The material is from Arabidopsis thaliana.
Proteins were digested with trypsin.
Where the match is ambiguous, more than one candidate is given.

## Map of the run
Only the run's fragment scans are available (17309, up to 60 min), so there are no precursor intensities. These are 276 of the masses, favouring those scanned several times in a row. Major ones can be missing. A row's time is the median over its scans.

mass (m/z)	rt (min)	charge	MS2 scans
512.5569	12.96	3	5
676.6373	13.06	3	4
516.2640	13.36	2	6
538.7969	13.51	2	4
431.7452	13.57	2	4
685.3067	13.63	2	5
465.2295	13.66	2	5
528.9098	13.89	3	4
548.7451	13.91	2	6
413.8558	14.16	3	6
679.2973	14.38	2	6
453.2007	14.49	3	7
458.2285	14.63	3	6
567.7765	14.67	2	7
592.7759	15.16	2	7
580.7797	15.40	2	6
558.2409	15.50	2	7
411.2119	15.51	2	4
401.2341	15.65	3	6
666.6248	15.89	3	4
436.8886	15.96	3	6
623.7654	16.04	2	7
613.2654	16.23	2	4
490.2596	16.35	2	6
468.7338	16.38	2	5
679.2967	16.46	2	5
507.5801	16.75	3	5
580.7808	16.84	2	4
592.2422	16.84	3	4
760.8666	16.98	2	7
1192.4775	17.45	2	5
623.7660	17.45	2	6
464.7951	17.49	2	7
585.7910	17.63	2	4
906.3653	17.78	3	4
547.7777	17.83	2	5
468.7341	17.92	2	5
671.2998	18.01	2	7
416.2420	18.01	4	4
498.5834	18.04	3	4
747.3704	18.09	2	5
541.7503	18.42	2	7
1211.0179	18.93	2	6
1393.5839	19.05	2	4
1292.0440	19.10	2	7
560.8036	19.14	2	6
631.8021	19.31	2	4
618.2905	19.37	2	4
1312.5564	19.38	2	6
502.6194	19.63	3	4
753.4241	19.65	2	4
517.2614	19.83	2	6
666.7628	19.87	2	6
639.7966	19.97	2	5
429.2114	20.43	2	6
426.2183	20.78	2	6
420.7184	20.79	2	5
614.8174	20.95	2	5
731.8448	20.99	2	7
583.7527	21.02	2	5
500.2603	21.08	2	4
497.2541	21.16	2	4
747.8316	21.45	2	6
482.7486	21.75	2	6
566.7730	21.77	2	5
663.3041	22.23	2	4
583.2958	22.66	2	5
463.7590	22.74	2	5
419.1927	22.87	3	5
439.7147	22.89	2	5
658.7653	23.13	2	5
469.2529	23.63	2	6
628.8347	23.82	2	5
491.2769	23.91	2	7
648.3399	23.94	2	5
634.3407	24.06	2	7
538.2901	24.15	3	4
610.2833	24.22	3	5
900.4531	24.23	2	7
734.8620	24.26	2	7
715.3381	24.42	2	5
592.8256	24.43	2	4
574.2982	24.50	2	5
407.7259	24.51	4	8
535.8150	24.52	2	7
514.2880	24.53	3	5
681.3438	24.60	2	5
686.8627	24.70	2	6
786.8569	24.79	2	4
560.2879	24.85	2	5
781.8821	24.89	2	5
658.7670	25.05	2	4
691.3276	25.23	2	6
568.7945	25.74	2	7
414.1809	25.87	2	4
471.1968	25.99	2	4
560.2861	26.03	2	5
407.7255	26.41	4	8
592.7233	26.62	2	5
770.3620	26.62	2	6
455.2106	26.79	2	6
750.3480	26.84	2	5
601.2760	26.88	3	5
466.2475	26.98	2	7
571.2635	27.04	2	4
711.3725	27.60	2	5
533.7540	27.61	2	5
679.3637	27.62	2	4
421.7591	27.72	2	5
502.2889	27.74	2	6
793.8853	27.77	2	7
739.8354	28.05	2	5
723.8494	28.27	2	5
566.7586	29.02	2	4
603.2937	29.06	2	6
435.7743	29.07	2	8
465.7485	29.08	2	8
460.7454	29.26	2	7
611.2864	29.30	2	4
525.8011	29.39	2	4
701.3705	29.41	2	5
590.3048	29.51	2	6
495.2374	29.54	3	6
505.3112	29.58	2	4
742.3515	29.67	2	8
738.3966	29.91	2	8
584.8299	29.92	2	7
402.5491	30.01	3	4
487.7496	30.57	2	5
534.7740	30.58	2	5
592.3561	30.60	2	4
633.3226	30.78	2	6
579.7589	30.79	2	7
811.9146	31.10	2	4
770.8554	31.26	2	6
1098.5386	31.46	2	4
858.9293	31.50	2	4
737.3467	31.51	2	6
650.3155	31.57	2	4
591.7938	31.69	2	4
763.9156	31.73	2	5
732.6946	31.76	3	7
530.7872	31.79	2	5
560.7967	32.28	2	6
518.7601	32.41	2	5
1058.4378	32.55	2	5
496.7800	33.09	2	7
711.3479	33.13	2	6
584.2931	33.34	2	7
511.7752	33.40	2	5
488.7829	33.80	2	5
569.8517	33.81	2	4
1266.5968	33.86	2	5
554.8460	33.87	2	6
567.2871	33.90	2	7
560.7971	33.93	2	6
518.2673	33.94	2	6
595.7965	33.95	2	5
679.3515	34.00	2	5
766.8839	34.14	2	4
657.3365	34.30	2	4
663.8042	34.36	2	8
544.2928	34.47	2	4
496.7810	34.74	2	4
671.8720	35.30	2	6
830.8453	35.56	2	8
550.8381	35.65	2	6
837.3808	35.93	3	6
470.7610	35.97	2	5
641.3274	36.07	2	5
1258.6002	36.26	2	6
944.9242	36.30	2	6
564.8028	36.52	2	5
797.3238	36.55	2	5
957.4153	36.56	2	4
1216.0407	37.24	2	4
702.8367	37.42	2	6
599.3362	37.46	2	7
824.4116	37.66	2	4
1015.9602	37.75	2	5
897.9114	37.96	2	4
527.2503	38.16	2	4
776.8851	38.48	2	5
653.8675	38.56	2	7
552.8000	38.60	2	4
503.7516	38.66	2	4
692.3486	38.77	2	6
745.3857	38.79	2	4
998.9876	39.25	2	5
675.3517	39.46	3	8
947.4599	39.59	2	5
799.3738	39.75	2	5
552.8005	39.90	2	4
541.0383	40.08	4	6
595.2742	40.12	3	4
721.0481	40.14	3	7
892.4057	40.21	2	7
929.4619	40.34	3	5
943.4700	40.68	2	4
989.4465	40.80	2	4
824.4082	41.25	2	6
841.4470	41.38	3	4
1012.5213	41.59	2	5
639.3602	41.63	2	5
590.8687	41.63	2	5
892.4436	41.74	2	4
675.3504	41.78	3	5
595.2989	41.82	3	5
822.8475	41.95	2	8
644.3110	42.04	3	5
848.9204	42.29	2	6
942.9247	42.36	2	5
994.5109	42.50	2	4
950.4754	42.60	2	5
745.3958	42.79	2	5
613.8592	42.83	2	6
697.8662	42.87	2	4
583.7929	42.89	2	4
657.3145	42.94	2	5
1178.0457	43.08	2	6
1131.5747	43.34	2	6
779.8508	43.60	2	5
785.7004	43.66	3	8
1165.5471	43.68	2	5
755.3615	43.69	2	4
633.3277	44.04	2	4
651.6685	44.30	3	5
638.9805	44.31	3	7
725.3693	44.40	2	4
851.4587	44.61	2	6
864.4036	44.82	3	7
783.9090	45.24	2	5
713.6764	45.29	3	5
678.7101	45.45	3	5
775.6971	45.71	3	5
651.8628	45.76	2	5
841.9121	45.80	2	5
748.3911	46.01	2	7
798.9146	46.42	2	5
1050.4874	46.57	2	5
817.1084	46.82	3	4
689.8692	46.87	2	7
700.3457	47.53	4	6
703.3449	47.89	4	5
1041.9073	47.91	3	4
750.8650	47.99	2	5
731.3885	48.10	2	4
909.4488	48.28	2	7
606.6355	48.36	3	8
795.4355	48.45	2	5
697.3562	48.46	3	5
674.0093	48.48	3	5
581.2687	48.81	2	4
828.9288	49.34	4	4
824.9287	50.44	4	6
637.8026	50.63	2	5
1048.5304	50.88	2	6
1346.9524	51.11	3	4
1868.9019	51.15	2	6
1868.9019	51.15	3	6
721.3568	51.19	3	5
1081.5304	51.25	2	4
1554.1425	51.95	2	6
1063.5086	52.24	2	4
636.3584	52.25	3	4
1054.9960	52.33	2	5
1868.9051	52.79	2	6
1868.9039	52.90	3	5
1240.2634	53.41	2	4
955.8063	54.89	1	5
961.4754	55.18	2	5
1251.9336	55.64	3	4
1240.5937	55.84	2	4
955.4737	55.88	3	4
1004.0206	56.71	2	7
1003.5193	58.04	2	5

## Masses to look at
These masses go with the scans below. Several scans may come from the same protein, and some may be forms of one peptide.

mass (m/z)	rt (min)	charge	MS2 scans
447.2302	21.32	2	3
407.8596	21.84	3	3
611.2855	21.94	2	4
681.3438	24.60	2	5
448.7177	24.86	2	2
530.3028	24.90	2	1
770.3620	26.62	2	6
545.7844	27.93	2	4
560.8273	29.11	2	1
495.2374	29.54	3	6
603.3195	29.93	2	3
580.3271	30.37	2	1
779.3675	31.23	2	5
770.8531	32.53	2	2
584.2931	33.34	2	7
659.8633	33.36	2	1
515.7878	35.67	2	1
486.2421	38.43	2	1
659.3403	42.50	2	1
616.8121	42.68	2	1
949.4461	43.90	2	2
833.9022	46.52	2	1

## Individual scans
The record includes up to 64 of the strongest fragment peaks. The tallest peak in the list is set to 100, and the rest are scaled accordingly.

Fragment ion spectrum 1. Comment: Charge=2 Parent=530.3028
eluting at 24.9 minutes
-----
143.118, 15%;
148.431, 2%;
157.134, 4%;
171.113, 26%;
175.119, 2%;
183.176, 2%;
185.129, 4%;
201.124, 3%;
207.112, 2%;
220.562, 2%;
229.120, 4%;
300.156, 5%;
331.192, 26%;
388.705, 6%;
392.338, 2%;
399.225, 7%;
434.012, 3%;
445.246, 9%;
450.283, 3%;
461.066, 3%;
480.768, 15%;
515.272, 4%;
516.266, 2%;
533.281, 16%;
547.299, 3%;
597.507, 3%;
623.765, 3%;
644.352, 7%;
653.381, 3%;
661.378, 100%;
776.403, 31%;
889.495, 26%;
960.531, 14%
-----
What each peak is: {"450.283": "y(3)", "661.378": "y(5)", "331.192": "y(5) 2+", "776.403": "y(6)", "388.705": "y(6) 2+", "889.495": "y(7)", "445.246": "y(7) 2+", "960.531": "y(8)", "480.768": "y(8) 2+", "171.113": "b(2)", "399.225": "b(4)", "547.299": "y(4)-NH3", "644.352": "y(5)-NH3", "143.118": "a(2)", "157.134": "AL-CO internal", "185.129": "AL internal", "201.124": "LD-CO internal", "229.120": "LD internal", "300.156": "ALD internal", "515.272": "PNFR internal"}
Putative peptide: VALDPNFRK (very high)
From: Probable alpha,alpha-trehalose-phosphate synthase [UDP-forming] 7 (TPS7, Q9LMI0)

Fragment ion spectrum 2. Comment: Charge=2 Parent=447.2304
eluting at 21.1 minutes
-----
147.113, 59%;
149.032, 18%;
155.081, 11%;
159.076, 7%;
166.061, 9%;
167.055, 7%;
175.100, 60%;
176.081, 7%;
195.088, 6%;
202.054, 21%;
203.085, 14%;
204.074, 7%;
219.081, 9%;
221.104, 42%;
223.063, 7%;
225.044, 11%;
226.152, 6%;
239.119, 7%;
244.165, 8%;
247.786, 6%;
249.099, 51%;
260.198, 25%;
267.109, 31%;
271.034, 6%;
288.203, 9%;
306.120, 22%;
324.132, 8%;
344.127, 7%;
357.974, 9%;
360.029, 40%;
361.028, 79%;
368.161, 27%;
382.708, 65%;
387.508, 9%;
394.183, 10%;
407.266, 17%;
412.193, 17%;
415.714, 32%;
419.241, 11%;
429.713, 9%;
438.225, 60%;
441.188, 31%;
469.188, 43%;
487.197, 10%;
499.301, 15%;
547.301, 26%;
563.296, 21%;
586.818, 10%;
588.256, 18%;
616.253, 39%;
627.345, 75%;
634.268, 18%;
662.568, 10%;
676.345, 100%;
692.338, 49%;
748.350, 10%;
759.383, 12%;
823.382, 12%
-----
What each peak is: {"147.113": "y(1)", "260.198": "y(2)", "407.266": "y(3)", "627.345": "y(5)", "382.708": "y(6) 2+", "267.109": "b(2)", "324.132": "b(3)", "487.197": "b(4)", "634.268": "b(5)", "249.099": "b(2)-H2O", "306.120": "b(3)-H2O", "469.188": "b(4)-H2O", "616.253": "b(5)-H2O", "438.225": "precursor-H2O 2+", "368.161": "GYF internal"}
Putative peptide: EHGYFLK (very high)
From: Probable alpha,alpha-trehalose-phosphate synthase [UDP-forming] 7 (TPS7, Q9LMI0)

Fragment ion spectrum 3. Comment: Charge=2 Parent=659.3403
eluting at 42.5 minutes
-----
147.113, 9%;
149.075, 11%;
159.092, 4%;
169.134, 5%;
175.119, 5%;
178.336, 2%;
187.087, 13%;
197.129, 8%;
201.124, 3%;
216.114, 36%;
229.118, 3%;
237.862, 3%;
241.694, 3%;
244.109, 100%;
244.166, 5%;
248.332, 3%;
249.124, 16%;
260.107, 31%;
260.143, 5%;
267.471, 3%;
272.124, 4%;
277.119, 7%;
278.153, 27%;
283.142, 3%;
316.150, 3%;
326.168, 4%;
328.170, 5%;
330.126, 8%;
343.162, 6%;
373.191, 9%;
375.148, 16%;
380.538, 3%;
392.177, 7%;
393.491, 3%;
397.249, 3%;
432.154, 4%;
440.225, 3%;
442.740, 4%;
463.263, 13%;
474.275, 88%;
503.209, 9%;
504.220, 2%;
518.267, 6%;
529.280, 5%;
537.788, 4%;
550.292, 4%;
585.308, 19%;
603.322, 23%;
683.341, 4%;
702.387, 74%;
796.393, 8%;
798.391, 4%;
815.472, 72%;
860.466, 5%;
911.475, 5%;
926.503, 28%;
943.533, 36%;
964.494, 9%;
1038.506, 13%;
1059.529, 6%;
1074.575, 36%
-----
What each peak is: {"147.113": "y(1)", "278.153": "y(2)", "474.275": "y(4)", "603.322": "y(5)", "702.387": "y(6)", "815.472": "y(7)", "943.533": "y(8)", "1074.575": "y(9)", "537.788": "y(9) 2+", "244.109": "b(2)", "375.148": "b(3)", "503.209": "b(4)", "260.143": "y(2)-H2O", "585.308": "y(5)-H2O", "926.503": "y(8)-NH3", "463.263": "y(8)-H2O 2+", "529.280": "y(9)-NH3 2+", "216.114": "a(2)", "169.134": "PV-CO internal", "197.129": "PV internal", "201.124": "VE-CO internal", "229.118": "VE internal", "260.107": "MQ internal", "328.170": "PVM internal", "373.191": "MQI internal", "159.092": "imm(W)"}
Putative peptide: GWMQIVEPVMK (very high)
From: Probable alpha,alpha-trehalose-phosphate synthase [UDP-forming] 7 (TPS7, Q9LMI0)

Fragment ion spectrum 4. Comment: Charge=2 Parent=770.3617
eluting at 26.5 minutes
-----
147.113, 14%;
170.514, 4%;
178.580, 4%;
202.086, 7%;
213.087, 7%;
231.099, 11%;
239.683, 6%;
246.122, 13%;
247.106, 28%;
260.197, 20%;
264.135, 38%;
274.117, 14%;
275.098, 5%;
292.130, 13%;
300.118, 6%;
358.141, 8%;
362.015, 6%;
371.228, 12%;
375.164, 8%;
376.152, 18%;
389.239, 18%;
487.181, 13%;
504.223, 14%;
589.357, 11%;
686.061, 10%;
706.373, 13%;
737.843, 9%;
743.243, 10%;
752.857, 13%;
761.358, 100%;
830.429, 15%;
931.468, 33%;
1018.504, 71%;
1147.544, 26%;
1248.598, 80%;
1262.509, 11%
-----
What each peak is: {"147.113": "y(1)", "260.197": "y(2)", "389.239": "y(3)", "589.357": "y(5)", "830.429": "y(8)", "931.468": "y(9)", "1018.504": "y(10)", "1147.544": "y(11)", "1248.598": "y(12)", "292.130": "b(2)", "371.228": "y(3)-H2O", "274.117": "b(2)-H2O", "275.098": "b(2)-NH3", "375.164": "b(3)-H2O", "376.152": "b(3)-NH3", "1262.509": "b(12)-H2O", "264.135": "a(2)", "761.358": "precursor-H2O 2+", "213.087": "TE-H2O internal", "231.099": "TE internal"}
Putative peptide: QYTESTD[-18.0106]GSSIEIK (low); or QYTESTDGS[-18.0106]SIEIK (very low)
The doubt is over which residue is modified.
From: Probable alpha,alpha-trehalose-phosphate synthase [UDP-forming] 7 (TPS7, Q9LMI0)

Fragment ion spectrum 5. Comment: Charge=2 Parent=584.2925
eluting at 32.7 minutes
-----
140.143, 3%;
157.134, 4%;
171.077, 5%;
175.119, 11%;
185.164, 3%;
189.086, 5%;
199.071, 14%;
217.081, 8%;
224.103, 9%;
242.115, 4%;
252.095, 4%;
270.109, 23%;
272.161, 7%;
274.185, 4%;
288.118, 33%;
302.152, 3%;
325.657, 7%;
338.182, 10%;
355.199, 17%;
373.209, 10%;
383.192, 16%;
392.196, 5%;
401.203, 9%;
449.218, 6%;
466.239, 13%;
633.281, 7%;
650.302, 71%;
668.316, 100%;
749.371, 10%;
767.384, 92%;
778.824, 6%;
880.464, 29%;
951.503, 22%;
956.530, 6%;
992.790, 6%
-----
What each peak is: {"175.119": "y(1)", "338.182": "y(2)", "466.239": "y(3)", "668.316": "y(4)", "767.384": "y(5)", "880.464": "y(6)", "951.503": "y(7)", "217.081": "b(2)", "288.118": "b(3)", "401.203": "b(4)", "449.218": "y(3)-NH3", "650.302": "y(4)-H2O", "199.071": "b(2)-H2O", "270.109": "b(3)-H2O", "383.192": "b(4)-H2O", "189.086": "a(2)", "373.209": "a(4)", "272.161": "SAL internal", "302.152": "VW[+15.9949] internal"}
Putative peptide: ESALVW[+15.9949]QYR (high)
From: Probable alpha,alpha-trehalose-phosphate synthase [UDP-forming] 7 (TPS7, Q9LMI0)

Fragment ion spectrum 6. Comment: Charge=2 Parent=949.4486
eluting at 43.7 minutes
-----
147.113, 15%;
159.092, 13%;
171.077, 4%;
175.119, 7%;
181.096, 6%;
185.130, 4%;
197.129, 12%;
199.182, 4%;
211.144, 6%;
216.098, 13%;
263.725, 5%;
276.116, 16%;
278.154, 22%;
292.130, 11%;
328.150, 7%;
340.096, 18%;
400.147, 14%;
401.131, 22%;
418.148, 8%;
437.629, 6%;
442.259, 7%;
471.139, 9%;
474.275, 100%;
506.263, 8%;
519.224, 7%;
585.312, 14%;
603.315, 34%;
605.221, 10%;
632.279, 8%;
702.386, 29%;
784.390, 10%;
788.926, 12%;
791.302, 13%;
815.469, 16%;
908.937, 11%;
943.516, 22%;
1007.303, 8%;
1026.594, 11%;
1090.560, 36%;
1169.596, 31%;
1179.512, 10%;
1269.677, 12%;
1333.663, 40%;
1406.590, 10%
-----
Against scan 3, this peptide measures about 580.22 Da heavier. Shared peaks include scan 3's y(1), y(2), y(4), y(5), y(6) and y(7).
What each peak is: {"147.113": "y(1)", "278.154": "y(2)", "474.275": "y(4)", "603.315": "y(5)", "702.386": "y(6)", "815.469": "y(7)", "1090.560": "y(9)", "1333.663": "y(11)", "216.098": "b(2)", "585.312": "y(5)-H2O", "400.147": "b(4)-H2O", "401.131": "b(4)-NH3", "605.221": "b(6)-NH3", "791.302": "b(7)-NH3", "1406.590": "b(12)-H2O", "197.129": "PV internal", "159.092": "imm(W)"}
Putative peptide: QSSDFGWM[+15.9949]QIVEPVMK (very high)
From: Probable alpha,alpha-trehalose-phosphate synthase [UDP-forming] 7 (TPS7, Q9LMI0)

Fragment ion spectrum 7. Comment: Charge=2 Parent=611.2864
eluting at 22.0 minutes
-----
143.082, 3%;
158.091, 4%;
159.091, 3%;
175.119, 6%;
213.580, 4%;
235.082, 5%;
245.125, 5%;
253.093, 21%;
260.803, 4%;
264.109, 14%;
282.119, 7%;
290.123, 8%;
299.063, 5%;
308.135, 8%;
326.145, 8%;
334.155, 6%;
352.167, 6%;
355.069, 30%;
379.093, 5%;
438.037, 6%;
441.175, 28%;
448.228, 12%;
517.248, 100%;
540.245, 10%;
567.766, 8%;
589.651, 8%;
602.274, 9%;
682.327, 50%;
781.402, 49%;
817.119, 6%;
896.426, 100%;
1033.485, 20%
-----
What each peak is: {"175.119": "y(1)", "448.228": "y(3)", "682.327": "y(5)", "781.402": "y(6)", "896.426": "y(7)", "1033.485": "y(8)", "517.248": "y(8) 2+", "567.766": "y(9) 2+", "326.145": "b(3)", "441.175": "b(4)", "540.245": "b(5)", "158.091": "y(1)-NH3", "245.125": "y(2)-NH3", "308.135": "b(3)-H2O", "602.274": "precursor-H2O 2+", "253.093": "HD internal", "159.091": "imm(W)"}
Putative peptide: STHDVAYWSR (very high)
From: Probable alpha,alpha-trehalose-phosphate synthase [UDP-forming] 7 (TPS7, Q9LMI0)

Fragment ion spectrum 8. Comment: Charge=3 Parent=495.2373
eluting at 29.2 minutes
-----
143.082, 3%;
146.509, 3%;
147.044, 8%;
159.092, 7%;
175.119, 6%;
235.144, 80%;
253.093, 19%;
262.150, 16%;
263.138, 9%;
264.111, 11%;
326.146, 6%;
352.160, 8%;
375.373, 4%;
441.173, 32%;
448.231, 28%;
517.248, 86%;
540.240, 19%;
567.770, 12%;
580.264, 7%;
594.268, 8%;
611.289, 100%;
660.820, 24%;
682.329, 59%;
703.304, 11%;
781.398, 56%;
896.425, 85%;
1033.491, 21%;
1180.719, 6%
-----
Compared with scan 7, this peptide measures about 262.13 Da heavier. The peaks in common include that scan's y(1), y(3), y(5), y(6), y(7), y(8), y(8) 2+ and y(9) 2+. Moved by the same mass: scan 7's b(4) to 703.304 (b(6) here).
What each peak is: {"175.119": "y(1)", "262.150": "y(2)", "448.231": "y(3)", "611.289": "y(4)", "682.329": "y(5)", "781.398": "y(6)", "896.425": "y(7)", "1033.491": "y(8)", "517.248": "y(8) 2+", "567.770": "y(9) 2+", "660.820": "y(11) 2+", "263.138": "b(2)", "703.304": "b(6)", "352.160": "b(6) 2+", "594.268": "y(4)-NH3", "235.144": "a(2)", "253.093": "HD internal", "326.146": "STH internal", "441.173": "STHD internal", "159.092": "imm(W)"}
Putative peptide: YVSTHDVAYWSR (very high)
From: Probable alpha,alpha-trehalose-phosphate synthase [UDP-forming] 7 (TPS7, Q9LMI0)

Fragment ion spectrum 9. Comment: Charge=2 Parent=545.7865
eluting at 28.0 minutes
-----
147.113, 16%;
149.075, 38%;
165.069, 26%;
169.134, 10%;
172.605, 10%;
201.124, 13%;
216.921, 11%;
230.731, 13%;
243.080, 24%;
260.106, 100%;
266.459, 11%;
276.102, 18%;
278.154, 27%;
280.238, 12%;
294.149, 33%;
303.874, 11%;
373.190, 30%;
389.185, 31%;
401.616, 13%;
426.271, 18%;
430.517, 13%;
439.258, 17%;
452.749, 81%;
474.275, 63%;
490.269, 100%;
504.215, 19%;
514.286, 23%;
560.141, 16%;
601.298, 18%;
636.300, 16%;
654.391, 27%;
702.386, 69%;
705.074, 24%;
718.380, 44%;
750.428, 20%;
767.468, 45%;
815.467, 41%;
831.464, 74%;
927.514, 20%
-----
What each peak is: {"147.113": "y(1)", "294.149": "y(2)", "490.269": "y(4)", "718.380": "y(6)", "831.464": "y(7)", "260.106": "b(2)", "373.190": "b(3)", "601.298": "b(5)", "426.271": "y(4)-CH4SO", "767.468": "y(7)-CH4SO", "243.080": "b(2)-NH3", "439.258": "IVEP internal"}
Putative peptide: MQIVEPVM[+15.9949]K (high)
From: Probable alpha,alpha-trehalose-phosphate synthase [UDP-forming] 7 (TPS7, Q9LMI0)

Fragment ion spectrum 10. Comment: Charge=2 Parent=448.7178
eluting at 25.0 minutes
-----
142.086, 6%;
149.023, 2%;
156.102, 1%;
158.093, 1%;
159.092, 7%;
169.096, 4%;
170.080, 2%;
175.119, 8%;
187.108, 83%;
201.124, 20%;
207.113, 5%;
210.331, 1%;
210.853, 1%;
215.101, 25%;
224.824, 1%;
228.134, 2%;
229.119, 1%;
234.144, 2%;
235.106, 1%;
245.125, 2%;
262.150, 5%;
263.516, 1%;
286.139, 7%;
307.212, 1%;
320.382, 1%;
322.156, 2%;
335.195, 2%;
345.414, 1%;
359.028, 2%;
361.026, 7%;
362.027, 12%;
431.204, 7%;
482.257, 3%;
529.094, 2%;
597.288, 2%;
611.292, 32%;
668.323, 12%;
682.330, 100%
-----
Relative to scan 7, this peptide measures about 325.14 Da lighter. Recurring here: scan 7's y(1) and y(5). Shifted by that mass: that scan's b(5) to 215.101 (b(2) here).
What each peak is: {"175.119": "y(1)", "262.150": "y(2)", "611.292": "y(4)", "682.330": "y(5)", "215.101": "b(2)", "286.139": "b(3)", "158.093": "y(1)-NH3", "245.125": "y(2)-NH3", "431.204": "y(3)-NH3", "187.108": "a(2)", "207.113": "AY-CO internal", "235.106": "AY internal", "159.092": "imm(W)"}
Putative peptide: DVAYWSR (high)
From: Probable alpha,alpha-trehalose-phosphate synthase [UDP-forming] 7 (TPS7, Q9LMI0)

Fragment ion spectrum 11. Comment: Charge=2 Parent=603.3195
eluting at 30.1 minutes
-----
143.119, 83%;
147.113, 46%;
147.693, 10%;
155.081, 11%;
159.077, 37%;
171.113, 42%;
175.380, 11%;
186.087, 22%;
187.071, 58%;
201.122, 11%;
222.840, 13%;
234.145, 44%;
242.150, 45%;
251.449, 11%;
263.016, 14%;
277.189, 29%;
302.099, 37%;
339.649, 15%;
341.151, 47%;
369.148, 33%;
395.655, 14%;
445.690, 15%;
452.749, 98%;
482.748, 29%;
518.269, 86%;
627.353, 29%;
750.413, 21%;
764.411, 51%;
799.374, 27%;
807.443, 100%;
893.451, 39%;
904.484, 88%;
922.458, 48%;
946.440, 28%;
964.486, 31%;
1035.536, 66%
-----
Relative to scan 2, this peptide measures about 312.18 Da heavier. Shared peaks include scan 2's y(1) and y(5). Moved by the same mass: that scan's b(4) to 799.374 (b(8) here), b(5) to 946.440 (b(9) here).
What each peak is: {"147.113": "y(1)", "627.353": "y(5)", "764.411": "y(6)", "893.451": "y(7)", "964.486": "y(8)", "482.748": "y(8) 2+", "1035.536": "y(9)", "518.269": "y(9) 2+", "171.113": "b(2)", "242.150": "b(3)", "799.374": "b(8)", "946.440": "b(9)", "143.119": "a(2)"}
Putative peptide: GIAAEHGYFLK (very high)
From: Probable alpha,alpha-trehalose-phosphate synthase [UDP-forming] 7 (TPS7, Q9LMI0)

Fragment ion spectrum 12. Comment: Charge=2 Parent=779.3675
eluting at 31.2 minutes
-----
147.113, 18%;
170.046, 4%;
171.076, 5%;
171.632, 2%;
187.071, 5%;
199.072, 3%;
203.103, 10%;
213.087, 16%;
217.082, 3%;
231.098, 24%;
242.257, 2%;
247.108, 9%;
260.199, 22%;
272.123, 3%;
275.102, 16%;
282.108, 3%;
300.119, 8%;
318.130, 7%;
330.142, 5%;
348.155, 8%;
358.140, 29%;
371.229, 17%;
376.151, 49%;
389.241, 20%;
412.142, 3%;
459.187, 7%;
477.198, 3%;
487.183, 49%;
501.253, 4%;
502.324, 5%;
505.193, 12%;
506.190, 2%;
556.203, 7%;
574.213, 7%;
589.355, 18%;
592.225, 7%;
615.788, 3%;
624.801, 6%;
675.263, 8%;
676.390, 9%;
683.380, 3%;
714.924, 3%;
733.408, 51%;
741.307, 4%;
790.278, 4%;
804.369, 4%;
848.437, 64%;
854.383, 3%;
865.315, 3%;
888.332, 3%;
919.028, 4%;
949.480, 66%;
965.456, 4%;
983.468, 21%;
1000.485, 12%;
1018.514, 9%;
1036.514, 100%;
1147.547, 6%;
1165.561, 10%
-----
What each peak is: {"147.113": "y(1)", "260.199": "y(2)", "389.241": "y(3)", "502.324": "y(4)", "589.355": "y(5)", "676.390": "y(6)", "733.408": "y(7)", "848.437": "y(8)", "949.480": "y(9)", "1036.514": "y(10)", "1165.561": "y(11)", "371.229": "y(3)-H2O", "1018.514": "y(10)-H2O", "1147.547": "y(11)-H2O", "624.801": "y(12)-H2O 2+", "275.102": "b(2)-NH3", "376.151": "b(3)-NH3", "505.193": "b(4)-NH3", "592.225": "b(5)-NH3", "865.315": "b(8)-NH3", "199.072": "ES-H2O internal", "203.103": "TE-CO internal", "213.087": "TE-H2O internal", "217.082": "ES internal", "231.098": "TE internal", "300.119": "TES-H2O internal", "318.130": "TES internal"}
Putative peptide: QYTESTDGSSIEIK (very high)
From: Probable alpha,alpha-trehalose-phosphate synthase [UDP-forming] 7 (TPS7, Q9LMI0)

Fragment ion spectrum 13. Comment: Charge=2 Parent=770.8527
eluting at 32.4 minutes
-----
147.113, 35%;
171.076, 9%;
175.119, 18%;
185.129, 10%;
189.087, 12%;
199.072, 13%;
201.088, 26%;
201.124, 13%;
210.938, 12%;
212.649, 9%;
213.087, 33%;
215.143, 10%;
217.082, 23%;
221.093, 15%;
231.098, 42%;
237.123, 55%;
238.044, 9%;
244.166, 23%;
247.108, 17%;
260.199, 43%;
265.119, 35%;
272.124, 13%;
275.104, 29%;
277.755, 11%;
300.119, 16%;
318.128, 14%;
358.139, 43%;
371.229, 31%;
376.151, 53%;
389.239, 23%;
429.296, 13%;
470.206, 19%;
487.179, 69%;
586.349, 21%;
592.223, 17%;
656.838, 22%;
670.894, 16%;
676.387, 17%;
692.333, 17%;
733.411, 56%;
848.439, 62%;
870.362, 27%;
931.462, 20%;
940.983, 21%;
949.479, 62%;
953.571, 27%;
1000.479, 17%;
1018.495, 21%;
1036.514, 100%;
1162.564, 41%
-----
Against scan 12, the neutral mass is about 17.03 Da lighter. The peaks in common include that scan's y(1), y(2), y(3), y(6), y(7), y(8), y(9) and y(10).
What each peak is: {"147.113": "y(1)", "260.199": "y(2)", "389.239": "y(3)", "676.387": "y(6)", "733.411": "y(7)", "848.439": "y(8)", "949.479": "y(9)", "1036.514": "y(10)", "275.104": "b(2)", "376.151": "b(3)", "592.223": "b(5)", "371.229": "y(3)-H2O", "931.462": "y(9)-H2O", "1018.495": "y(10)-H2O", "358.139": "b(3)-H2O", "487.179": "b(4)-H2O", "247.108": "a(2)", "171.076": "ST-H2O internal", "189.087": "ST internal", "199.072": "ES-H2O internal", "201.124": "SI internal", "213.087": "TE-H2O internal", "217.082": "ES internal", "231.098": "TE internal", "237.123": "YT-CO internal", "265.119": "YT internal", "300.119": "TES-H2O internal", "318.128": "TES internal"}
Putative peptide: [-17.0265]-QYTESTDGSSIEIK (very high)
From: Probable alpha,alpha-trehalose-phosphate synthase [UDP-forming] 7 (TPS7, Q9LMI0)

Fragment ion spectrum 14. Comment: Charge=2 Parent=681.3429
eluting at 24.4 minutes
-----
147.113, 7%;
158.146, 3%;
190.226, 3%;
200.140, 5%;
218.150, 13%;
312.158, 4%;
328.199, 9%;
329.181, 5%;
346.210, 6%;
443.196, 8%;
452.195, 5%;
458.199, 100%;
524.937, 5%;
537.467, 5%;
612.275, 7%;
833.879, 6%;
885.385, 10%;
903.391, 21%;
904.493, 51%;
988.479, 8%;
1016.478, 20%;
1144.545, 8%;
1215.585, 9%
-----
What each peak is: {"147.113": "y(1)", "218.150": "y(2)", "346.210": "y(3)", "904.493": "y(9)", "458.199": "b(4)", "612.275": "b(6)", "903.391": "b(9)", "452.195": "b(9) 2+", "1016.478": "b(10)", "1144.545": "b(11)", "1215.585": "b(12)", "200.140": "y(2)-H2O", "328.199": "y(3)-H2O", "329.181": "y(3)-NH3", "885.385": "b(9)-H2O", "443.196": "b(9)-H2O 2+", "988.479": "a(10)"}
Putative peptide: RDADPGFGSLQAK (very high)
From: Probable alpha,alpha-trehalose-phosphate synthase [UDP-forming] 7 (TPS7, Q9LMI0)

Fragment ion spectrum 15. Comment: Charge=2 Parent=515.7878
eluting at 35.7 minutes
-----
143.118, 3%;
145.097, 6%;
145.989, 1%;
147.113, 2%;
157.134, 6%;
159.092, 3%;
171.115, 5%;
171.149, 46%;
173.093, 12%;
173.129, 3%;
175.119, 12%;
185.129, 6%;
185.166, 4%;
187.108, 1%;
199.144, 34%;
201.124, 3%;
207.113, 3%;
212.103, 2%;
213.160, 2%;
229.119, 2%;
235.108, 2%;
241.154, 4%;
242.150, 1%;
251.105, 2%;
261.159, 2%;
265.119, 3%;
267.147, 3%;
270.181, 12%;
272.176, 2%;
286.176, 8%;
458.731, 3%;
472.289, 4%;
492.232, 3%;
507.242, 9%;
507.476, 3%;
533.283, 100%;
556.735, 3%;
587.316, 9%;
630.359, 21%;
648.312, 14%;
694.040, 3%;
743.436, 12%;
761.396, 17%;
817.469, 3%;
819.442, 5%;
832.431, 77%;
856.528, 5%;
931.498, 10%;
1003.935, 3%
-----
What each peak is: {"175.119": "y(1)", "533.283": "y(4)", "267.147": "y(4) 2+", "648.312": "y(5)", "761.396": "y(6)", "832.431": "y(7)", "931.498": "y(8)", "199.144": "b(2)", "270.181": "b(3)", "171.149": "a(2)", "143.118": "VA-CO internal", "157.134": "AL-CO internal", "171.115": "VA internal", "185.129": "AL internal", "201.124": "LD-CO internal", "212.103": "PN internal", "229.119": "LD internal"}
Putative peptide: VVALDPNFR (very high)
From: Probable alpha,alpha-trehalose-phosphate synthase [UDP-forming] 7 (TPS7, Q9LMI0) (or a close relative)

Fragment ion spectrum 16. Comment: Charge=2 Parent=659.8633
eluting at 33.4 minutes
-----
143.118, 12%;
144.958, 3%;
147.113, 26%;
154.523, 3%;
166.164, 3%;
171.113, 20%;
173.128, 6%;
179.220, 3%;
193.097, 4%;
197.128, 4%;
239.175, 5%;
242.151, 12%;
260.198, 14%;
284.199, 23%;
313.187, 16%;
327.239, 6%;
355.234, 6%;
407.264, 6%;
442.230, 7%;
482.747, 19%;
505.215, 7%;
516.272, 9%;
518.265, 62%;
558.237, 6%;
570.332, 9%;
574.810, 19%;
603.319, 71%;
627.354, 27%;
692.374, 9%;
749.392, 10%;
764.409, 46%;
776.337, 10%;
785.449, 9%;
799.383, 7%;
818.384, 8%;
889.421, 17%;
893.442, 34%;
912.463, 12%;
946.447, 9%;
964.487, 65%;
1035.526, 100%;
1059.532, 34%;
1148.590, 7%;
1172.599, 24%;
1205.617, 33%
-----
Against scan 11, the neutral mass is about 113.09 Da heavier. Recurring here: that scan's y(1), y(5), y(6), y(7), y(8), y(8) 2+, y(9) and y(9) 2+. Moved by the same mass: that scan's b(2) to 284.199 (b(3) here), b(3) to 355.234 (b(4) here), b(8) to 912.463 (b(9) here), b(9) to 1059.532 (b(10) here).
What each peak is: {"147.113": "y(1)", "260.198": "y(2)", "407.264": "y(3)", "570.332": "y(4)", "627.354": "y(5)", "764.409": "y(6)", "893.442": "y(7)", "964.487": "y(8)", "482.747": "y(8) 2+", "1035.526": "y(9)", "518.265": "y(9) 2+", "1148.590": "y(10)", "574.810": "y(10) 2+", "1205.617": "y(11)", "603.319": "y(11) 2+", "171.113": "b(2)", "284.199": "b(3)", "355.234": "b(4)", "692.374": "b(7)", "749.392": "b(8)", "912.463": "b(9)", "1059.532": "b(10)", "1172.599": "b(11)", "143.118": "a(2)", "327.239": "a(4)", "242.151": "GIA internal", "313.187": "GIAA internal"}
Putative peptide: IGIAAEHGYFLK (very high)
From: Probable alpha,alpha-trehalose-phosphate synthase [UDP-forming] 7 (TPS7, Q9LMI0)

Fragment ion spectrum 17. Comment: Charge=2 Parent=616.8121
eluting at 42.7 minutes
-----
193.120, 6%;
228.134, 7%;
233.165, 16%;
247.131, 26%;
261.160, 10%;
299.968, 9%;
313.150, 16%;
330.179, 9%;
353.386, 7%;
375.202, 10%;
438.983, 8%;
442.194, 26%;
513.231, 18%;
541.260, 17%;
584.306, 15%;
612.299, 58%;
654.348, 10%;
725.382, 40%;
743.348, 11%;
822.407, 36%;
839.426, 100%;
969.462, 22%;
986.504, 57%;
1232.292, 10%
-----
What each peak is: {"247.131": "y(2)", "513.231": "b(5)", "612.299": "b(6)", "725.382": "b(7)", "839.426": "b(8)", "986.504": "b(9)", "822.407": "b(8)-NH3", "969.462": "b(9)-NH3", "228.134": "a(3)", "584.306": "a(6)", "233.165": "FL-CO internal", "261.160": "FL internal", "313.150": "PSQ internal", "375.202": "LNF internal", "442.194": "PSQE internal", "541.260": "PSQEV internal", "654.348": "PSQEVL internal"}
Putative peptide: APSQEVLNFLD (very high)
From: Probable alpha,alpha-trehalose-phosphate synthase [UDP-forming] 7 (TPS7, Q9LMI0)

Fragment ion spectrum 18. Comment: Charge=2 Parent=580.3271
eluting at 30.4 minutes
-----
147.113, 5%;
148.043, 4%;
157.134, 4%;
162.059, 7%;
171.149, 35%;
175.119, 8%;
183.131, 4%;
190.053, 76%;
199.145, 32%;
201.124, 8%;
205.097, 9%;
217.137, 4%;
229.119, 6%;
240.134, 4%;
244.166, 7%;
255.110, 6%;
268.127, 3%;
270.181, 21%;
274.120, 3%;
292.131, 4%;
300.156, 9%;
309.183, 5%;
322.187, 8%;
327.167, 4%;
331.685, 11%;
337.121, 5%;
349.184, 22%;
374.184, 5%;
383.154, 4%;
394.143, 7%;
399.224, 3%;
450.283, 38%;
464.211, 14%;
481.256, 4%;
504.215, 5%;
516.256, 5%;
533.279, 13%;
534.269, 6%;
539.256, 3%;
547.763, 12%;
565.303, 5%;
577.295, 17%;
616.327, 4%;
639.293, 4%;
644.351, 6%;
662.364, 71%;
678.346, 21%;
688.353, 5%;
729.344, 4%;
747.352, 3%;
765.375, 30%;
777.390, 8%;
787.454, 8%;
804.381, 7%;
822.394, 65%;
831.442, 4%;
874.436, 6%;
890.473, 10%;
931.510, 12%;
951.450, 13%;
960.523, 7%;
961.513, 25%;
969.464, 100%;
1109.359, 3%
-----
Against scan 15, this peptide measures about 129.08 Da heavier. The peaks in common include scan 15's b(2) and b(3). Moved by the same mass, divided by the ion's charge: that scan's y(4) to 662.364 (y(5) here), y(4) 2+ to 331.685 (y(5) 2+ here), y(5) to 777.390 (y(6) here), y(6) to 890.473 (y(7) here), y(7) to 961.513 (y(8) here).
What each peak is: {"147.113": "y(1)", "450.283": "y(3)", "662.364": "y(5)", "331.685": "y(5) 2+", "777.390": "y(6)", "890.473": "y(7)", "961.513": "y(8)", "481.256": "y(8) 2+", "199.145": "b(2)", "270.181": "b(3)", "171.149": "a(2)", "300.156": "ALD internal", "399.224": "VALD internal", "516.256": "PN[+0.9840]FR internal"}
Putative peptide: VVALDPN[+0.9840]FRK (very high)
From: Probable alpha,alpha-trehalose-phosphate synthase [UDP-forming] 7 (TPS7, Q9LMI0)

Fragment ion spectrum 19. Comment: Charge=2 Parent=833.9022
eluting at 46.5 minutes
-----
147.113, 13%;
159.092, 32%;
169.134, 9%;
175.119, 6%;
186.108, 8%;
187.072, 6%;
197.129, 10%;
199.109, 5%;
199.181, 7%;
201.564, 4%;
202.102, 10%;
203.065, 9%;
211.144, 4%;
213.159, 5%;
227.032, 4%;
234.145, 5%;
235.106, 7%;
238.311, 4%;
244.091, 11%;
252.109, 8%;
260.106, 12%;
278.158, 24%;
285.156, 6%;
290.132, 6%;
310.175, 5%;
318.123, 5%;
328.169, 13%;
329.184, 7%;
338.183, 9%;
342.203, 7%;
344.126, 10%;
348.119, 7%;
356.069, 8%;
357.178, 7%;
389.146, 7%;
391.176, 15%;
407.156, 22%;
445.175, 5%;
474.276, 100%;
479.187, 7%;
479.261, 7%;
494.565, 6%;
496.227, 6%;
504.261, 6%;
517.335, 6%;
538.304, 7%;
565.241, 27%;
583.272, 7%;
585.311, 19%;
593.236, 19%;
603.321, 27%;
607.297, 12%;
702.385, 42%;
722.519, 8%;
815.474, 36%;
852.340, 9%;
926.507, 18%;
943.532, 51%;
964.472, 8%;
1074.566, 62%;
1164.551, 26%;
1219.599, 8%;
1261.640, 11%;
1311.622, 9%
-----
Against scan 3, this peptide measures about 349.12 Da heavier. Recurring here: scan 3's y(1), y(2), y(4), y(5), y(6), y(7), y(8) and y(9). Shifted by that mass: that scan's b(2) to 593.236 (b(5) here), b(4) to 852.340 (b(7) here).
What each peak is: {"147.113": "y(1)", "278.158": "y(2)", "474.276": "y(4)", "603.321": "y(5)", "702.385": "y(6)", "815.474": "y(7)", "943.532": "y(8)", "1074.566": "y(9)", "203.065": "b(2)", "407.156": "b(4)", "593.236": "b(5)", "852.340": "b(7)", "585.311": "y(5)-H2O", "926.507": "y(8)-NH3", "389.146": "b(4)-H2O", "565.241": "a(5)", "169.134": "PV-CO internal", "197.129": "PV internal", "213.159": "IV internal", "260.106": "MQ internal", "328.169": "PVM internal", "342.203": "IVE internal", "391.176": "FGW internal", "159.092": "imm(W)"}
Putative peptide: SDFGWMQIVEPVMK (very high)
From: Probable alpha,alpha-trehalose-phosphate synthase [UDP-forming] 7 (TPS7, Q9LMI0)

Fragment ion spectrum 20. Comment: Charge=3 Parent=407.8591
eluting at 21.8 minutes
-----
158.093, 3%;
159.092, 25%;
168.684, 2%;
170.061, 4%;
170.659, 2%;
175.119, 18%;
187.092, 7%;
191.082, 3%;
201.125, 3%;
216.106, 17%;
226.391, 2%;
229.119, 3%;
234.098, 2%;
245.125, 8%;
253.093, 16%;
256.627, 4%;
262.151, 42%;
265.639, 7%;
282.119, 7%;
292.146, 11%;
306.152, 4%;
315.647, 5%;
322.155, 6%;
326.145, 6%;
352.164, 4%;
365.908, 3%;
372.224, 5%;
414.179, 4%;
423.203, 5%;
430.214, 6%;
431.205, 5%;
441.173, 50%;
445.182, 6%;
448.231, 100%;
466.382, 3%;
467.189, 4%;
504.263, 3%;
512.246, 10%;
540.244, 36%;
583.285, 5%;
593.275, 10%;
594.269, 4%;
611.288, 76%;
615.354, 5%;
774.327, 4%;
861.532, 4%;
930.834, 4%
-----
The same neutral mass as scan 7, at another charge and at about the same time. The peaks in common include that scan's b(3), b(4), b(5), y(1) and y(3).
What each peak is: {"175.119": "y(1)", "262.151": "y(2)", "448.231": "y(3)", "306.152": "y(4) 2+", "326.145": "b(3)", "441.173": "b(4)", "540.244": "b(5)", "158.093": "y(1)-NH3", "245.125": "y(2)-NH3", "430.214": "y(3)-H2O", "431.205": "y(3)-NH3", "216.106": "y(3)-NH3 2+", "594.269": "y(4)-NH3", "593.275": "b(6)-H2O", "512.246": "a(5)", "611.288": "precursor 2+", "253.093": "HD internal", "352.164": "HDV internal", "159.092": "imm(W)"}
Putative peptide: STHDVAYWSR (very high)
From: Probable alpha,alpha-trehalose-phosphate synthase [UDP-forming] 7 (TPS7, Q9LMI0)

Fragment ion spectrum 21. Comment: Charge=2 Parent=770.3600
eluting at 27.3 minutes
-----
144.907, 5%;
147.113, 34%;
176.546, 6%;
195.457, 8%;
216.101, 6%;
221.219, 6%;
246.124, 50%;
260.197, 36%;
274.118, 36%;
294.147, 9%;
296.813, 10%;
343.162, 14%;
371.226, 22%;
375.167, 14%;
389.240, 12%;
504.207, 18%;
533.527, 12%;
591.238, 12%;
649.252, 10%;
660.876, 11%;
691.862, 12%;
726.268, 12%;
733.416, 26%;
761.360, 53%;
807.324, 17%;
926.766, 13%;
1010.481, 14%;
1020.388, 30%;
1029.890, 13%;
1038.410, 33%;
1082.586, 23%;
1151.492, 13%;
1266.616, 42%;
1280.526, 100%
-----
Compared with scan 12, the neutral mass is about 18.01 Da lighter. Shared peaks include that scan's y(1), y(2), y(3) and y(7).
What each peak is: {"147.113": "y(1)", "260.197": "y(2)", "389.240": "y(3)", "733.416": "y(7)", "807.324": "b(7)", "1038.410": "b(10)", "1151.492": "b(11)", "1280.526": "b(12)", "371.226": "y(3)-H2O", "274.118": "b(2)-H2O", "375.167": "b(3)-H2O", "504.207": "b(4)-H2O", "591.238": "b(5)-H2O", "1020.388": "b(10)-H2O", "761.360": "precursor-H2O 2+"}
Putative peptide: QYTESTD[-18.0106]GSSIEIK (low); or QYTES[-18.0106]TDGSSIEIK (very low); or QYTE[-18.0106]STDGSSIEIK (very low); or QYTEST[-18.0106]DGSSIEIK (very low)
The doubt is over which residue is modified.
From: Probable alpha,alpha-trehalose-phosphate synthase [UDP-forming] 7 (TPS7, Q9LMI0)

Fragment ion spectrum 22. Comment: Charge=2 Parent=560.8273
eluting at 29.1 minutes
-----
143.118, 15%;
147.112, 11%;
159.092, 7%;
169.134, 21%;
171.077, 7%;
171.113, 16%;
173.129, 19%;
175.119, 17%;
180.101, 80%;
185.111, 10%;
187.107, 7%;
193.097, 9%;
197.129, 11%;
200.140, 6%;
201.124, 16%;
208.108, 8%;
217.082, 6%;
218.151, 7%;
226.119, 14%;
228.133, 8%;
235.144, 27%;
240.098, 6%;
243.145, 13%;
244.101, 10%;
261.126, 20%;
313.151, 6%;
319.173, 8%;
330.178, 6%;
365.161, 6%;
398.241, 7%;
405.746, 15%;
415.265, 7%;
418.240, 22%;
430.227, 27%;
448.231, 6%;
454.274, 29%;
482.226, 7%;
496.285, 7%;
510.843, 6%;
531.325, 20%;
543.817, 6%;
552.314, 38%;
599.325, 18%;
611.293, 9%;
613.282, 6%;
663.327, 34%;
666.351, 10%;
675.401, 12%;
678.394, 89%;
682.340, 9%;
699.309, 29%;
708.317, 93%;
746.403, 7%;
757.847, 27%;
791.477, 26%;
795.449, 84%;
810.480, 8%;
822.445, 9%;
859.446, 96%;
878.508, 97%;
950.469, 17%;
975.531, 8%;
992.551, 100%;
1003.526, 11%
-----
What each peak is: {"175.119": "y(1)", "319.173": "y(3)", "418.240": "y(4)", "531.325": "y(5)", "678.394": "y(6)", "791.477": "y(7)", "878.508": "y(8)", "992.551": "y(9)", "243.145": "b(2)", "330.178": "b(3)", "975.531": "y(9)-NH3", "226.119": "b(2)-NH3", "313.151": "b(3)-NH3", "552.314": "precursor-NH3 2+"}
Putative peptide: KNSIFIVSGR (very high)
From: Probable alpha,alpha-trehalose-phosphate synthase [UDP-forming] 7 (TPS7, Q9LMI0)

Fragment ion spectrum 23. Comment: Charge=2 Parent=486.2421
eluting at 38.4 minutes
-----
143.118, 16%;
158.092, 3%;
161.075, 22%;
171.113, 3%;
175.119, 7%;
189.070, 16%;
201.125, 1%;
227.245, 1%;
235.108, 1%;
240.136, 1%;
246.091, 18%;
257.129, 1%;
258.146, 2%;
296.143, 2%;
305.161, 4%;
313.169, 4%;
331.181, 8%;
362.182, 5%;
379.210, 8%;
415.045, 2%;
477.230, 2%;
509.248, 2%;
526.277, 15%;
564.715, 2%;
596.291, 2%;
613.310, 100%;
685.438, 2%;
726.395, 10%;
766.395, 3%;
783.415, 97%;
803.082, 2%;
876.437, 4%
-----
What each peak is: {"175.119": "y(1)", "379.210": "y(3)", "526.277": "y(4)", "613.310": "y(5)", "726.395": "y(6)", "783.415": "y(7)", "189.070": "b(2)", "246.091": "b(3)", "158.092": "y(1)-NH3", "305.161": "y(2)-NH3", "362.182": "y(3)-NH3", "509.248": "y(4)-NH3", "766.395": "y(7)-NH3", "161.075": "a(2)", "143.118": "GI-CO internal", "171.113": "GI internal", "201.125": "IS internal", "235.108": "SF internal", "240.136": "GIS-H2O internal", "258.146": "GIS internal"}
Putative peptide: GMGISFGFR (very high)
From: Probable alpha,alpha-trehalose-phosphate synthase [UDP-forming] 7 (TPS7, Q9LMI0)

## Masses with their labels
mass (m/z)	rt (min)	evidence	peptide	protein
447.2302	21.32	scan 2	EHGYFLK	TPS7
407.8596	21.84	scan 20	STHDVAYWSR	TPS7
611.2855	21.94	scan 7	STHDVAYWSR	TPS7
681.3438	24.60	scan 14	RDADPGFGSLQAK	TPS7
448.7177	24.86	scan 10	DVAYWSR	TPS7
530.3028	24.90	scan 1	VALDPNFRK	TPS7
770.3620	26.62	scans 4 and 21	QYTESTD[-18.0106]GSSIEIK (site uncertain)	TPS7
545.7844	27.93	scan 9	MQIVEPVM[+15.9949]K	TPS7
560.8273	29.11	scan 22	KNSIFIVSGR	TPS7
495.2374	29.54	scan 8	YVSTHDVAYWSR	TPS7
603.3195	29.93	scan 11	GIAAEHGYFLK	TPS7
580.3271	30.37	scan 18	VVALDPN[+0.9840]FRK	TPS7
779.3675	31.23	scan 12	QYTESTDGSSIEIK	TPS7
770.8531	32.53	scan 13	[-17.0265]-QYTESTDGSSIEIK	TPS7
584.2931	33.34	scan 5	ESALVW[+15.9949]QYR	TPS7
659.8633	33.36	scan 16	IGIAAEHGYFLK	TPS7
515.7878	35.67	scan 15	VVALDPNFR	TPS7 (or a close relative)
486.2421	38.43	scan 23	GMGISFGFR	TPS7
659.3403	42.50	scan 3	GWMQIVEPVMK	TPS7
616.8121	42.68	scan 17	APSQEVLNFLD	TPS7
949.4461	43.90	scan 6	QSSDFGWM[+15.9949]QIVEPVMK	TPS7
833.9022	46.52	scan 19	SDFGWMQIVEPVMK	TPS7

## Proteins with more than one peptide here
- Scans 1, 2, 3, 4, 5, 6, 7, 8, 9, 10, 11, 12, 13, 14, 15, 16, 17, 18, 19, 20, 21, 22 and 23: 19 peptides of Probable alpha,alpha-trehalose-phosphate synthase [UDP-forming] 7 (TPS7, Q9LMI0). These scans cover residues 521-532, 552-570, 605-615, 622-631, 646-657 and 669-719 of its 851 residues. 1 of the peptides could also come from a close relative.